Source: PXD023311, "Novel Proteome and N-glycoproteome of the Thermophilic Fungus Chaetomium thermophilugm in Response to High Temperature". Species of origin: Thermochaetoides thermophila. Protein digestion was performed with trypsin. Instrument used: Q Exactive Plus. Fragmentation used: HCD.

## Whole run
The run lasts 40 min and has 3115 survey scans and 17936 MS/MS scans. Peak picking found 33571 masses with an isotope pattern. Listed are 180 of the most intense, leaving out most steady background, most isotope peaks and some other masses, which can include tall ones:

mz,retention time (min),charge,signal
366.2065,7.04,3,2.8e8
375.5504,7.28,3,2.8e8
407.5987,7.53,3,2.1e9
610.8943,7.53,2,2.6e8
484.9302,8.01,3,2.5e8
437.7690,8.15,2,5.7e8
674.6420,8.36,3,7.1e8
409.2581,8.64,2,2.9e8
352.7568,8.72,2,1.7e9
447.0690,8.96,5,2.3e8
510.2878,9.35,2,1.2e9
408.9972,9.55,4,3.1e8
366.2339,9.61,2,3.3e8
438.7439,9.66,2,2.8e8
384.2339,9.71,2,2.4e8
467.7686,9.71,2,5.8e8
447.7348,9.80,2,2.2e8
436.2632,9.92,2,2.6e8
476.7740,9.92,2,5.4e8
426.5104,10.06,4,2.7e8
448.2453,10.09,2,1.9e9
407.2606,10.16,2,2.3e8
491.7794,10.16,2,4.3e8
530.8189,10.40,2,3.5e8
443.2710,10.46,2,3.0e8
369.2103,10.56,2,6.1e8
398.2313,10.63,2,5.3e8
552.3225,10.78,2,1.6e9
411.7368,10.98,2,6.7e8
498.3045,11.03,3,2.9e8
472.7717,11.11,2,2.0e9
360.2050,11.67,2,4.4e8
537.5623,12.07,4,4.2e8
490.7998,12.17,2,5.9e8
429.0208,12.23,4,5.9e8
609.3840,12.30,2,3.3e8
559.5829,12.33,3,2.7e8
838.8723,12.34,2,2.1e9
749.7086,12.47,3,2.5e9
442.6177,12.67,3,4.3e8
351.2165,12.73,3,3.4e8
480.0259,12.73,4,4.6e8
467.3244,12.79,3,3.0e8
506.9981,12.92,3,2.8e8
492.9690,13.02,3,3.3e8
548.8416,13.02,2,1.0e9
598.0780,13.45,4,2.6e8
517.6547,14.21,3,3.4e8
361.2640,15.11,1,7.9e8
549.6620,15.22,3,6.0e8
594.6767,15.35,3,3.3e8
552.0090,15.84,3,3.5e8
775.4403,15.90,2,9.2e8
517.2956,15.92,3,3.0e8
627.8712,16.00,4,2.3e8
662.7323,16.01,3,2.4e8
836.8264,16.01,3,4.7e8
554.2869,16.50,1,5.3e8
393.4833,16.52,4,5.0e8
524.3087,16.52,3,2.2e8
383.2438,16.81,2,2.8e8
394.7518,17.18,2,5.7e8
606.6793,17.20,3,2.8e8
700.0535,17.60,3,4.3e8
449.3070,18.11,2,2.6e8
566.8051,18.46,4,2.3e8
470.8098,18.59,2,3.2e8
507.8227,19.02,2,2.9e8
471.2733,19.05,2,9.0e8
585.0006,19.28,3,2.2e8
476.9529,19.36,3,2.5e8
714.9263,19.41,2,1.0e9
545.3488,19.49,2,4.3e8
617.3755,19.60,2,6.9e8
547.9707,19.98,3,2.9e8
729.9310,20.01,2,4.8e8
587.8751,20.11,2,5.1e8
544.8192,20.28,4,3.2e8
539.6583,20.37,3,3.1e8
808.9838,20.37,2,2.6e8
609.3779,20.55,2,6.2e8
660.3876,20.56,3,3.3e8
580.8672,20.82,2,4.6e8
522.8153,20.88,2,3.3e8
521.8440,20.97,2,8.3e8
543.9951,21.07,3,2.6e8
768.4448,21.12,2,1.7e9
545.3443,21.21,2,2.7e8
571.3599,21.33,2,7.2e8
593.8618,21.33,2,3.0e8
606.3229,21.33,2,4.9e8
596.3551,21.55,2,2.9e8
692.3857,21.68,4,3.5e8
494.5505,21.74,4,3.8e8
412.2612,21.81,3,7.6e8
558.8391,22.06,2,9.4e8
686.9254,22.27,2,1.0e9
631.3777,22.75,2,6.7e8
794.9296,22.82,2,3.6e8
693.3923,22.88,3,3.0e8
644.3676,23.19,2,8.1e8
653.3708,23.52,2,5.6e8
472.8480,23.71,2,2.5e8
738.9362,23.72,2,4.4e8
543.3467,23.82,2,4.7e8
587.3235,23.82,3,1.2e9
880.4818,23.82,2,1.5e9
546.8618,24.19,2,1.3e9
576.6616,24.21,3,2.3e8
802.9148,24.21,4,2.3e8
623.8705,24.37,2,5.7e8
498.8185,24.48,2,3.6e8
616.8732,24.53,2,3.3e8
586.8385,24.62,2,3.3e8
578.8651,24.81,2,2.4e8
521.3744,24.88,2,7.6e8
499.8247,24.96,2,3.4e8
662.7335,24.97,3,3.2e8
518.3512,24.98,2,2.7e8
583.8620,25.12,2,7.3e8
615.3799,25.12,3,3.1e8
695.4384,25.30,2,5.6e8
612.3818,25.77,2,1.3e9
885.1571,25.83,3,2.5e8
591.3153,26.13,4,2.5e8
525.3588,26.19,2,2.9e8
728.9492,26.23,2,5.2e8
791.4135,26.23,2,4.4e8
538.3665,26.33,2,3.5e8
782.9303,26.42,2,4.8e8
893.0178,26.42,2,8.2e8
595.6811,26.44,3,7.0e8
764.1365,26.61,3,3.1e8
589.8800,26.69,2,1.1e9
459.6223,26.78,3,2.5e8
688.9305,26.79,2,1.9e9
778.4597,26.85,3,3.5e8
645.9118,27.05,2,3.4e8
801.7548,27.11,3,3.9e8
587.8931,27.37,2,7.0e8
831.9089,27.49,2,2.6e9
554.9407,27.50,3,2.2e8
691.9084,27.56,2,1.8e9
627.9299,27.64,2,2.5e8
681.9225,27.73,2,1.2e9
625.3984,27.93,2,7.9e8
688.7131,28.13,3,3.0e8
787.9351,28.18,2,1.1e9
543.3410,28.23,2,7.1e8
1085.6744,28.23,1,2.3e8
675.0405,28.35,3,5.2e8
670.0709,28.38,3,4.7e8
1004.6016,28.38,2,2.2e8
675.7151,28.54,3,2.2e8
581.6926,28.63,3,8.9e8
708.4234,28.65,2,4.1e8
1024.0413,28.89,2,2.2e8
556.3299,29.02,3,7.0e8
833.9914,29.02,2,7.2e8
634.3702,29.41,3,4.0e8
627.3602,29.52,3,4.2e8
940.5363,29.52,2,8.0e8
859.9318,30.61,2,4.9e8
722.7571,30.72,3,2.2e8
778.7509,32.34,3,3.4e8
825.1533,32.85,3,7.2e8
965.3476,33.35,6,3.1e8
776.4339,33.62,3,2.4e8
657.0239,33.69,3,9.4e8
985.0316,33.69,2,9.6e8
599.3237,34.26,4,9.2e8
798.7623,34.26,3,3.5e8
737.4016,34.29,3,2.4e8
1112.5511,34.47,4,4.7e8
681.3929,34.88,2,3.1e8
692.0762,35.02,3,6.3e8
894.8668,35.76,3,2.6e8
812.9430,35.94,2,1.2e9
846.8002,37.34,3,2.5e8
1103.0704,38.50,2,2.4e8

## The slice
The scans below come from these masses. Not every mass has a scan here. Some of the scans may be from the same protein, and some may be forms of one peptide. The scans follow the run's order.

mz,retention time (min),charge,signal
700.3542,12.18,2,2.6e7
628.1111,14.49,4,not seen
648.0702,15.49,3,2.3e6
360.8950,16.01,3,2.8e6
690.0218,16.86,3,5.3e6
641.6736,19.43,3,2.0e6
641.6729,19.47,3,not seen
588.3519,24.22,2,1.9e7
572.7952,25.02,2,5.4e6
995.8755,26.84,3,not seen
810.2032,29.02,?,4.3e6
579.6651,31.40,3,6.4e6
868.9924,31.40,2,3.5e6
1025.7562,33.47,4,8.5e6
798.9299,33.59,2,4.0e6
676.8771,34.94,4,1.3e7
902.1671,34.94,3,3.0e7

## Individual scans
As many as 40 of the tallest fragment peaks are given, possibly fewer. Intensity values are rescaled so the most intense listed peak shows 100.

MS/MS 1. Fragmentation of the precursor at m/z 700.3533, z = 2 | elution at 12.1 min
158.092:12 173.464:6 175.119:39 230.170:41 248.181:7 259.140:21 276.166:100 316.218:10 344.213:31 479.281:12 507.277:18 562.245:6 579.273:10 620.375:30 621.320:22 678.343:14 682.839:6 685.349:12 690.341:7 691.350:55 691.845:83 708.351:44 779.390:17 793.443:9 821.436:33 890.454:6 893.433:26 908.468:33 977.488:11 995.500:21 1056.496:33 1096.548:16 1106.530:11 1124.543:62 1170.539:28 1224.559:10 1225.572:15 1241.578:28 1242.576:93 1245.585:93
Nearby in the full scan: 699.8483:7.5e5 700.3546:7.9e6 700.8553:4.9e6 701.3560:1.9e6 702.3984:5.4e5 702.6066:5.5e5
Fragment assignments: y1-NH3 = 158.09 | y1 = 175.12 | whole tag = 230.17 | y2-NH3 = 259.14 | y2 = 276.17 | a1 = 316.22 | b1 = 344.21 | a2 = 479.28 | b2 = 507.28 | y5-NH3 = 562.25 | y5 = 579.27 | b3 = 621.32 | b4-H2O = 690.34 | prec-H2O++ = 691.35 | prec-NH3++ = 691.85 | b4 = 708.35 | y7 = 779.39 | a5 = 793.44 | b5 = 821.44 | b6-H2O = 890.45 | y8 = 893.43 | b6 = 908.47 | b7-H2O = 977.49 | b7 = 995.50 | y9 = 1056.50 | a8 = 1096.55 | b8-H2O = 1106.53 | b8 = 1124.54
Putative peptide: (tmt)-NYNSLSSETR, 0.99
Protein: AAA+ ATPase domain-containing protein (CTHT_0001590, G0RZ38, Chaetomium thermophilum)

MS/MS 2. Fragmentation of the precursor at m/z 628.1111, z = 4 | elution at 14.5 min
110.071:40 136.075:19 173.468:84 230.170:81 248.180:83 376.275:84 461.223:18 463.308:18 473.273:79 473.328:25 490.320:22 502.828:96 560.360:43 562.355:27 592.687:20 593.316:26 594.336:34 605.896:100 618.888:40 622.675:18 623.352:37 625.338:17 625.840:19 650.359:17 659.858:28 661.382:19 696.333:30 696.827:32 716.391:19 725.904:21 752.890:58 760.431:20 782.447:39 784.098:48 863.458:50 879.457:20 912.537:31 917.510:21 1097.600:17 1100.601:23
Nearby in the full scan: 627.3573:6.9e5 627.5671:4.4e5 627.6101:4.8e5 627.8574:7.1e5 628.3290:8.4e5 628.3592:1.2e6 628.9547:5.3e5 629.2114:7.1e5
Fragment assignments: whole tag = 230.17 | y1 = 376.28 | y2 = 463.31 | b4++ = 473.27 | y5++ = 502.83 | y3 = 560.36 | b6++ = 594.34 | prec-H2O++++ = 623.35 | b11+++ = 650.36 | b7++ = 659.86 | y8++ = 661.38 | y9++ = 725.90 | b9++ = 752.89 | y10++ = 782.45
Putative peptide: (tmt)-K(tmt)NEDIEMADSK(tmt)PSK(tmt) selected as M+1, 0.99
Protein: DNA-directed DNA polymerase (CTHT_0061470, G0SFB6, Chaetomium thermophilum)

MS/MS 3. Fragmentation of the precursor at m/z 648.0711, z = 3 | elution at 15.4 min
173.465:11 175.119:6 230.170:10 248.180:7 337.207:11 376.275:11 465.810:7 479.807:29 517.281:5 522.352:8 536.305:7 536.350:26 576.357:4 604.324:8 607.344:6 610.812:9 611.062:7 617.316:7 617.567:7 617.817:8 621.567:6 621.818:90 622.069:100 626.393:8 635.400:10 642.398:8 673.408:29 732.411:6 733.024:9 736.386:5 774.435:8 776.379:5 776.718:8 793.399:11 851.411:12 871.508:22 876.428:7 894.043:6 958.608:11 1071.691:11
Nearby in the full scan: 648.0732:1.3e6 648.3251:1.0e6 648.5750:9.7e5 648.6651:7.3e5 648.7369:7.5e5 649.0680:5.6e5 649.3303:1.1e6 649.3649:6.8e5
Fragment assignments: whole tag = 230.17 | y4++ = 337.21 | y1 = 376.28 | b5++ = 479.81 | b6++ = 536.35 | y3 = 576.36 | b8-H2O++ = 626.39 | b8++ = 635.40 | prec-NH3+++ = 642.40 | y4 = 673.41 | y6 = 871.51 | b5 = 958.61 | b6 = 1071.69
Putative peptide: (tmt)-K(tmt)VSGQLPTPAEK(tmt), 0.90
Protein: VASt domain-containing protein (CTHT_0038360, G0S8K0, Chaetomium thermophilum)

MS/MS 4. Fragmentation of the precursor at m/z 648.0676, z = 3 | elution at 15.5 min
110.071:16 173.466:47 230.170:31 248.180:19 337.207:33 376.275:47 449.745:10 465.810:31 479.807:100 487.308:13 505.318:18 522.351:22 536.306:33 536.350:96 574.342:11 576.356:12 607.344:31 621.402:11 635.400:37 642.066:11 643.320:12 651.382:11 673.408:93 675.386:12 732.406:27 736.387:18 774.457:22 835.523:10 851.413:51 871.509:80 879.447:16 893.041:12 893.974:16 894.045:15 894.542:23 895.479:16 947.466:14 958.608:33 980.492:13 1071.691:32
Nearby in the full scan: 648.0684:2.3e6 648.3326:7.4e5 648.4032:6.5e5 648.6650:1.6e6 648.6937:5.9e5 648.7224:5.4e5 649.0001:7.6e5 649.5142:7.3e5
The same precursor as scan 3 and at about the same time. Shared peaks include that scan's b6, b6++, b8++, y1, y3, y4, y4++ and y6.
Fragment assignments: whole tag = 230.17 | y4++ = 337.21 | y1 = 376.28 | b5++ = 479.81 | y2-H2O = 487.31 | y2 = 505.32 | b6++ = 536.35 | y3 = 576.36 | b8++ = 635.40 | prec-H2O+++ = 642.07 | y4 = 673.41 | y5 = 774.46 | y6 = 871.51 | b5 = 958.61 | b6 = 1071.69
Putative peptide: (tmt)-K(tmt)VSGQLPTPAEK(tmt), 0.99
Protein: VASt domain-containing protein (CTHT_0038360, G0S8K0, Chaetomium thermophilum)

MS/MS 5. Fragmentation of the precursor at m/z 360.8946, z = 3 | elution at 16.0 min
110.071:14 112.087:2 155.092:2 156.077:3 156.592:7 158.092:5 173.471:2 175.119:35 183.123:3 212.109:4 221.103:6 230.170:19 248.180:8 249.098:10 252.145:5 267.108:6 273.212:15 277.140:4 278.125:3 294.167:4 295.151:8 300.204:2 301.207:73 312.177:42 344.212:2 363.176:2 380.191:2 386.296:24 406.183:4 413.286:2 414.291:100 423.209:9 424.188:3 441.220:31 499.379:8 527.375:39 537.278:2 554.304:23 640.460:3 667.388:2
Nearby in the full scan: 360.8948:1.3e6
Fragment assignments: immonium H = 110.07 | immonium R-NH3 = 112.09 | y2++ = 156.59 | y1-NH3 = 158.09 | y1 = 175.12 | y3-H2O++ = 212.11 | whole tag = 230.17 | int(EH-H2O) = 249.10 | int(EH) = 267.11 | a1 = 273.21 | y2-H2O = 294.17 | y2-NH3 = 295.15 | b1 = 301.21 | y2 = 312.18 | int(LEH) = 380.19 | a2 = 386.30 | b2 = 414.29 | y3-H2O = 423.21 | y3 = 441.22 | a3 = 499.38 | b3 = 527.38 | y4-NH3 = 537.28 | y4 = 554.30 | b4 = 640.46 | y5 = 667.39
Putative peptide: (tmt)-ALLLEHR, 0.99
Protein: AAA+ ATPase domain-containing protein (CTHT_0001590, G0RZ38, Chaetomium thermophilum)

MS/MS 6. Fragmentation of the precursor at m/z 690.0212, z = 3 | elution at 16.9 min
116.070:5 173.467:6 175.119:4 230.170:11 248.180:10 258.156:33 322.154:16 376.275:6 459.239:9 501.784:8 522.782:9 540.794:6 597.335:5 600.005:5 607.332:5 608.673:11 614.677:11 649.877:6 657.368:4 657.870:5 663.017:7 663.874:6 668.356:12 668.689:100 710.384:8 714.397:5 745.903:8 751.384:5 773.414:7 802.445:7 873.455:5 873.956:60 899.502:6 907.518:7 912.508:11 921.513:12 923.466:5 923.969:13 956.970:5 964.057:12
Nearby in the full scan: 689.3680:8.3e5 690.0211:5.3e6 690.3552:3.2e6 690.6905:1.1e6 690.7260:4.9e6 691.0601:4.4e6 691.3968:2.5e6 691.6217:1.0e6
Fragment assignments: y1 = 175.12 | whole tag = 230.17 | y2-CH4SO = 258.16 | y2 = 322.15 | b2 = 459.24 | b5++ = 501.78 | b7++ = 607.33 | b8++ = 663.87 | prec-CH4SO+++ = 668.69 | b9++ = 714.40 | b12++ = 873.96
Putative peptide: (tmt)-NN(deam)GEK(tmt)PNITGFDM(ox)R, 0.90; else (tmt)-N(deam)NGEK(tmt)PNITGFDM(ox)R, 0.05
Too few site-determining ions to place the modification firmly.
Protein: Uncharacterized protein (CTHT_0025810, G0S681, Chaetomium thermophilum)

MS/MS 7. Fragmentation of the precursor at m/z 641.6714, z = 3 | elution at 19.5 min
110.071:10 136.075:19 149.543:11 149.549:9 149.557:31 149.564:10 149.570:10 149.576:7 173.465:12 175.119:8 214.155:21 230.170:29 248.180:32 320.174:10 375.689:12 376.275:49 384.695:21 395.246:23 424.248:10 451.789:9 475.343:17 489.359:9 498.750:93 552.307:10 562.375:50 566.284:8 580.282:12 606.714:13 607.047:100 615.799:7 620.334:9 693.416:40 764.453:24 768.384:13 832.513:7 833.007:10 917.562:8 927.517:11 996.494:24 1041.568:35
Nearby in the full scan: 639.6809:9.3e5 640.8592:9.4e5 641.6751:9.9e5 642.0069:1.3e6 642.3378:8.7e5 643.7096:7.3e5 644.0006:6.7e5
Fragment assignments: immonium H = 110.07 | immonium Y = 136.08 | whole tag = 230.17 | b4++ = 320.17 | b5-H2O++ = 375.69 | y1 = 376.28 | b5++ = 384.70 | b2 = 424.25 | y2 = 475.34 | b7++ = 498.75 | b3 = 552.31 | y3 = 562.38 | b8++ = 580.28 | b9++ = 615.80 | y4 = 693.42 | y5 = 764.45 | b5 = 768.38 | y6 = 927.52 | b7 = 996.49
Putative peptide: (tmt)-GHQSELDYAMSVK(tmt), 0.99
Protein: 26S proteasome regulatory subunit-like protein (CTHT_0005020, G0RY12, Chaetomium thermophilum)

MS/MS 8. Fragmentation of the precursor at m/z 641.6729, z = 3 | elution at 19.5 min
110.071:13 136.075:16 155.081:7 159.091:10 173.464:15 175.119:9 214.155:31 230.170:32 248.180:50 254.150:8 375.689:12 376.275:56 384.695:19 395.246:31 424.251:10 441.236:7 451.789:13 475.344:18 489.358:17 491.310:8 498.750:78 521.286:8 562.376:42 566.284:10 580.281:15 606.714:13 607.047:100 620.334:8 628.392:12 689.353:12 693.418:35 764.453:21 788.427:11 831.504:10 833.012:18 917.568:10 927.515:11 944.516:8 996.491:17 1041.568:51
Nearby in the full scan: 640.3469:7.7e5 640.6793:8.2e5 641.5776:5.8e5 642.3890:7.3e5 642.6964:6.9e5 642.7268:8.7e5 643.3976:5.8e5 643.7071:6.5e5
The same precursor as scan 7 and at about the same time. Shared peaks include that scan's b7++, b8++, y1, y2, y3, y4, y5 and y6.
Fragment assignments: immonium H = 110.07 | immonium Y = 136.08 | whole tag = 230.17 | b5-H2O++ = 375.69 | y1 = 376.28 | b5++ = 384.70 | b2 = 424.25 | b6++ = 441.24 | y2 = 475.34 | b7++ = 498.75 | y3 = 562.38 | b8++ = 580.28 | y4 = 693.42 | y5 = 764.45 | y6 = 927.52 | b7 = 996.49
Putative peptide: (tmt)-GHQSELDYAMSVK(tmt), 0.99
Protein: 26S proteasome regulatory subunit-like protein (CTHT_0005020, G0RY12, Chaetomium thermophilum)

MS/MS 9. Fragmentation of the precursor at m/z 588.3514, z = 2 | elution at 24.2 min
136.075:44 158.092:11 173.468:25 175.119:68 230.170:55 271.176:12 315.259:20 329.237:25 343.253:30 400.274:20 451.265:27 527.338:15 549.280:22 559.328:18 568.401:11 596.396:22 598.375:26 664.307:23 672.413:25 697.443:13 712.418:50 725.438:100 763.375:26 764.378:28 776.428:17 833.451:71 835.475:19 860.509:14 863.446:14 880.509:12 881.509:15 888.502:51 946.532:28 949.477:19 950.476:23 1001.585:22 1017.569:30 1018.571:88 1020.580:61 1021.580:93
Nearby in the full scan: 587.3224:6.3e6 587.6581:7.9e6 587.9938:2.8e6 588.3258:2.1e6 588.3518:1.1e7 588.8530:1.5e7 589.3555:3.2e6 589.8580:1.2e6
Fragment assignments: immonium Y = 136.08 | y1-NH3 = 158.09 | y1 = 175.12 | whole tag = 230.17 | y2-NH3 = 271.18 | a1 = 315.26 | b1 = 343.25 | b2 = 400.27 | y3 = 451.27 | a4 = 568.40 | b4 = 596.40 | a5 = 697.44 | b5 = 725.44 | y6 = 776.43 | y7 = 833.45 | a6 = 860.51 | b6 = 888.50 | b7 = 1001.59
Putative peptide: (tmt)-LGPVEYLR, 0.99
Protein: AAA+ ATPase domain-containing protein (CTHT_0001590, G0RZ38, Chaetomium thermophilum)
Likely interfering peptide: (tmt)-VPTANVSVVDLTC(cam)R/3 at m/z 587.32, with b3 = 527.34 | y4 = 549.28 | b4 = 598.38 | y5 = 664.31 | b5 = 712.42 | y6 = 763.38 | y8 = 949.48

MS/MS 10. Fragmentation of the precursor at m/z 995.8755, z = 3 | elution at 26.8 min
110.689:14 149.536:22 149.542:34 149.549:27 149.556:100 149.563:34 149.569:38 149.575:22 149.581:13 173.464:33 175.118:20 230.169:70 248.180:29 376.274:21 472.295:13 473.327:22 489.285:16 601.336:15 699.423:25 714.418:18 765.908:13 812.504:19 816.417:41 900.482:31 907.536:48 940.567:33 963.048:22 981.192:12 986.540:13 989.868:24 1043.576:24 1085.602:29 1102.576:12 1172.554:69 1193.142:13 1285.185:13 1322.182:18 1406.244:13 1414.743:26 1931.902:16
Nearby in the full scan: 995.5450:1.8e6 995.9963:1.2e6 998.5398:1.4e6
Fragment assignments: y1 = 175.12 | whole tag = 230.17 | b2 = 472.30 | b3 = 601.34 | b4 = 714.42 | y7 = 816.42 | b6 = 900.48 | b12++ = 907.54 | prec-H2O+++ = 989.87 | y17++ = 1043.58 | b16++ = 1085.60 | b8 = 1102.58 | y11 = 1172.55 | y20++ = 1193.14 | y22++ = 1322.18 | b22++ = 1406.24
Putative peptide: (tmt)-LEEIADTTLLQK(tmt)PSGDTQSPVER, 0.90
Protein: DNA-directed DNA polymerase (CTHT_0061470, G0SFB6, Chaetomium thermophilum)

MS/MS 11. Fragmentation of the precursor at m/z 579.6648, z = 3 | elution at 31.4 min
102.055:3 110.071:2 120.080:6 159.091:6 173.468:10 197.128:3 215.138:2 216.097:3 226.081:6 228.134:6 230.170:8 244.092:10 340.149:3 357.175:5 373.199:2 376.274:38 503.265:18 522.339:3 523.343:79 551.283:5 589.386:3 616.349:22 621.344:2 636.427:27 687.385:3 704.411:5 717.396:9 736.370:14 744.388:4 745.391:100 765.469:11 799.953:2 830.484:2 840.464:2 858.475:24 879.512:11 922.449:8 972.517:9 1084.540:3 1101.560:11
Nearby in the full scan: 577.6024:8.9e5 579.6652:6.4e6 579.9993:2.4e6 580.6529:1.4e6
Fragment assignments: immonium E = 102.06 | immonium F = 120.08 | int(NE-CO) = 216.10 | int(NE-H2O) = 226.08 | int(IN) = 228.13 | whole tag = 230.17 | int(NE) = 244.09 | int(EIN) = 357.18 | y1 = 376.27 | b3 = 503.27 | y2 = 523.34 | b4 = 616.35 | y3 = 636.43 | a5 = 717.40 | b5 = 745.39 | y4 = 765.47 | a6 = 830.48 | b6-H2O = 840.46 | b6 = 858.48 | y5 = 879.51 | b7 = 972.52 | b8-NH3 = 1084.54 | b8 = 1101.56
Putative peptide: (tmt)-ASDLEINELFK(tmt), 0.99
Protein: 26S proteasome regulatory subunit-like protein (CTHT_0005020, G0RY12, Chaetomium thermophilum)

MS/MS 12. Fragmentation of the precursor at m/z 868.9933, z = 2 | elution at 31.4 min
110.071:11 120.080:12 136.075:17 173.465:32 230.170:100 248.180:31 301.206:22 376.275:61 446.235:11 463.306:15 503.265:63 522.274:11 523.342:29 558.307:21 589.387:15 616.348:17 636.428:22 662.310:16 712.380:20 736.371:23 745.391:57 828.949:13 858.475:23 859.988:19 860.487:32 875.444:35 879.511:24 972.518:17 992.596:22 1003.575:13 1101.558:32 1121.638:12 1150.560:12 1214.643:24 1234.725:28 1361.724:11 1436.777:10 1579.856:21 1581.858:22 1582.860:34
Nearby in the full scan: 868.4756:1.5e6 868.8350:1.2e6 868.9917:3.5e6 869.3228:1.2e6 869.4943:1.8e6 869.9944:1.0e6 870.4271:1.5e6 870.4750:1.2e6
The same neutral mass as scan 11, in a different charge state and at about the same time. Recurring here: scan 11's b5, b6, b7, b8, y1, y2, y3 and y5.
Fragment assignments: immonium F = 120.08 | whole tag = 230.17 | b1 = 301.21 | y1 = 376.28 | b3 = 503.27 | y2 = 523.34 | b4 = 616.35 | y3 = 636.43 | b5 = 745.39 | b6 = 858.48 | prec-H2O++ = 859.99 | prec-NH3++ = 860.49 | y5 = 879.51 | b7 = 972.52 | y6 = 992.60 | b8 = 1101.56 | y7 = 1121.64 | b9 = 1214.64 | y8 = 1234.73 | b10 = 1361.72 | y10 = 1436.78
Putative peptide: (tmt)-ASDLEINELFK(tmt), 0.99
Protein: 26S proteasome regulatory subunit-like protein (CTHT_0005020, G0RY12, Chaetomium thermophilum)

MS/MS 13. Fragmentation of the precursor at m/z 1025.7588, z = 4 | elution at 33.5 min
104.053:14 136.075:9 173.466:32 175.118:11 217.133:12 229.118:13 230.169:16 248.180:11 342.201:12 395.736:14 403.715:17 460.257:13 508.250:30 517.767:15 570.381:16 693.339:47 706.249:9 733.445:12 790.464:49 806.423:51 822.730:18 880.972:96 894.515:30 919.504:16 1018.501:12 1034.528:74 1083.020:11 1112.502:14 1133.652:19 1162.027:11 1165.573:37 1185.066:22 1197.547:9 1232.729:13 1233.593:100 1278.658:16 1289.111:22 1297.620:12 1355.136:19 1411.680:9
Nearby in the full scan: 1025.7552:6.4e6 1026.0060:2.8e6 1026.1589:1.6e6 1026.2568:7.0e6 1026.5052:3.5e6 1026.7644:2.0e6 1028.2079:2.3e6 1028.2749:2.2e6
Fragment assignments: immonium M = 104.05 | immonium Y = 136.08 | y1 = 175.12 | int(ID) = 229.12 | whole tag = 230.17 | int(IID) = 342.20 | b4 = 693.34 | int(PGFEC(cam)D) = 706.25 | b5 = 806.42 | y22+++ = 822.73 | y16++ = 880.97 | y8 = 894.52 | b6 = 919.50 | y18++ = 1018.50 | b7 = 1034.53 | y19++ = 1083.02 | b8 = 1165.57 | y21++ = 1185.07 | y22++ = 1233.59 | b9 = 1278.66 | y23-NH3++ = 1289.11 | y23++ = 1297.62 | y24++ = 1355.14 | y25++ = 1411.68
Putative peptide: (tmt)-GNYEIIDMLLDQPGFEC(cam)DPVNRVEGDTPLHSAIR, 0.90
Protein: Putative ankyrin repeat protein (CTHT_0015010, G0S1V9, Chaetomium thermophilum)

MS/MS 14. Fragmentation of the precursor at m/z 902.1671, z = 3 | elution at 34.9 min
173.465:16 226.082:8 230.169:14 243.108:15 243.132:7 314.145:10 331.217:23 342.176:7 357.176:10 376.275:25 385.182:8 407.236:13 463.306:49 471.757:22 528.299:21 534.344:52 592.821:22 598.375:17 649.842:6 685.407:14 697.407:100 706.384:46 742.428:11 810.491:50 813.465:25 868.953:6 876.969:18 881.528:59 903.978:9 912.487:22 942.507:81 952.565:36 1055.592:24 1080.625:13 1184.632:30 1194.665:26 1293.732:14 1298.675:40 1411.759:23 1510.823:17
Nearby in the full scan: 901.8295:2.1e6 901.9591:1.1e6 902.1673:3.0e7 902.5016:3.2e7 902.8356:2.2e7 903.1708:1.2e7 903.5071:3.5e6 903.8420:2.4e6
Fragment assignments: whole tag = 230.17 | int(NQ) = 243.11 | int(EL) = 243.13 | int(NQA) = 314.15 | b1 = 331.22 | int(VNQ) = 342.18 | int(LEN) = 357.18 | y1 = 376.28 | int(NQAA) = 385.18 | y2 = 463.31 | y3 = 534.34 | b4 = 598.38 | b5 = 685.41 | y4 = 697.41 | b6 = 742.43 | y5 = 810.49 | b7 = 813.47 | y6 = 881.53 | b8 = 942.51 | y7 = 952.57 | b9 = 1055.59 | y8 = 1080.63 | b10 = 1184.63 | y9 = 1194.67 | y10 = 1293.73 | b11 = 1298.68 | b12 = 1411.76 | b13 = 1510.82
Putative peptide: (tmt)-TPGLSGAELENIVNQAAIYASK(tmt), 0.99
Protein: AAA+ ATPase domain-containing protein (CTHT_0001590, G0RZ38, Chaetomium thermophilum)

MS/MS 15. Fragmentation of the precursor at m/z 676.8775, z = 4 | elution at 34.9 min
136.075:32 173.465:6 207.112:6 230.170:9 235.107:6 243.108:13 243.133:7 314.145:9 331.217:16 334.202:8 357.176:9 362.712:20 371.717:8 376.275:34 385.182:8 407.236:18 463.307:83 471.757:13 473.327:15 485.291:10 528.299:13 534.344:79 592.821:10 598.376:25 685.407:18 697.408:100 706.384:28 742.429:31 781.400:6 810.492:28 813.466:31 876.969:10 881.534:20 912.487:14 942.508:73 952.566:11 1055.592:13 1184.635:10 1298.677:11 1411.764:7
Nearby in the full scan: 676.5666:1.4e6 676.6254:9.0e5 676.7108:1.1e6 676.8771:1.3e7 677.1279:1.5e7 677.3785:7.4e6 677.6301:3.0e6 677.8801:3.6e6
The same neutral mass as scan 14, in a different charge state and at about the same time. Recurring here: scan 14's b12, y1, y2, y3, y4, y5, y6 and y7.
Fragment assignments: immonium Y = 136.08 | int(YA-CO) = 207.11 | whole tag = 230.17 | int(YA) = 235.11 | int(NQ) = 243.11 | int(EL) = 243.13 | int(NQA) = 314.15 | b1 = 331.22 | int(LEN) = 357.18 | y1 = 376.28 | int(NQAA) = 385.18 | y2 = 463.31 | b3 = 485.29 | y3 = 534.34 | b4 = 598.38 | b5 = 685.41 | y4 = 697.41 | b6 = 742.43 | y5 = 810.49 | b7 = 813.47 | y6 = 881.53 | b8 = 942.51 | y7 = 952.57 | b9 = 1055.59 | b10 = 1184.64 | b11 = 1298.68 | b12 = 1411.76
Putative peptide: (tmt)-TPGLSGAELENIVNQAAIYASK(tmt), 0.99
Protein: AAA+ ATPase domain-containing protein (CTHT_0001590, G0RZ38, Chaetomium thermophilum)

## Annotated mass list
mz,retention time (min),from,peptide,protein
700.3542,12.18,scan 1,(tmt)-NYNSLSSETR,AAA+ ATPase domain-containing protein (G0RZ38)
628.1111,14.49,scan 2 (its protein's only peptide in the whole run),(tmt)-K(tmt)NEDIEMADSK(tmt)PSK(tmt) selected as M+1,DNA-directed DNA polymerase (G0SFB6) (rests on one peptide)
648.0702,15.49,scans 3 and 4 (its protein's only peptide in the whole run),(tmt)-K(tmt)VSGQLPTPAEK(tmt),VASt domain-containing protein (G0S8K0) (rests on one peptide)
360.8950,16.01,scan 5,(tmt)-ALLLEHR,AAA+ ATPase domain-containing protein (G0RZ38)
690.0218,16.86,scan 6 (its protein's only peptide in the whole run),(tmt)-NN(deam)GEK(tmt)PNITGFDM(ox)R (site uncertain),Uncharacterized protein (G0S681) (rests on one peptide)
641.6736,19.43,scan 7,(tmt)-GHQSELDYAMSVK(tmt),26S proteasome regulatory subunit-like protein (G0RY12)
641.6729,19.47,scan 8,(tmt)-GHQSELDYAMSVK(tmt),26S proteasome regulatory subunit-like protein (G0RY12)
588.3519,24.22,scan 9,(tmt)-LGPVEYLR,AAA+ ATPase domain-containing protein (G0RZ38)
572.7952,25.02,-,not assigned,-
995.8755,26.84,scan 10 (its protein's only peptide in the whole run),(tmt)-LEEIADTTLLQK(tmt)PSGDTQSPVER,DNA-directed DNA polymerase (G0SFB6) (rests on one peptide)
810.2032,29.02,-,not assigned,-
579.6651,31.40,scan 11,(tmt)-ASDLEINELFK(tmt),26S proteasome regulatory subunit-like protein (G0RY12)
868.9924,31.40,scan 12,(tmt)-ASDLEINELFK(tmt),26S proteasome regulatory subunit-like protein (G0RY12)
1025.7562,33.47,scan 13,(tmt)-GNYEIIDMLLDQPGFEC(cam)DPVNRVEGDTPLHSAIR,Putative ankyrin repeat protein (G0S1V9)
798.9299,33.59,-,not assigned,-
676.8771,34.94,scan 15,(tmt)-TPGLSGAELENIVNQAAIYASK(tmt),AAA+ ATPase domain-containing protein (G0RZ38)
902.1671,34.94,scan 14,(tmt)-TPGLSGAELENIVNQAAIYASK(tmt),AAA+ ATPase domain-containing protein (G0RZ38)

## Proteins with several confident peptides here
- Scans 1, 5, 9, 14 and 15: 4 peptides of AAA+ ATPase domain-containing protein (CTHT_0001590, G0RZ38, Chaetomium thermophilum). These scans cover residues 556-577, 717-734 and 754-760 of its 865 residues.
- Scans 2 and 10: 2 peptides of DNA-directed DNA polymerase (CTHT_0061470, G0SFB6, Chaetomium thermophilum). These scans cover residues 4-26 and 210-223 of its 526 residues.
- Scans 7, 8, 11 and 12: 2 peptides of 26S proteasome regulatory subunit-like protein (CTHT_0005020, G0RY12, Chaetomium thermophilum). These scans cover residues 112-122 and 264-276 of its 353 residues.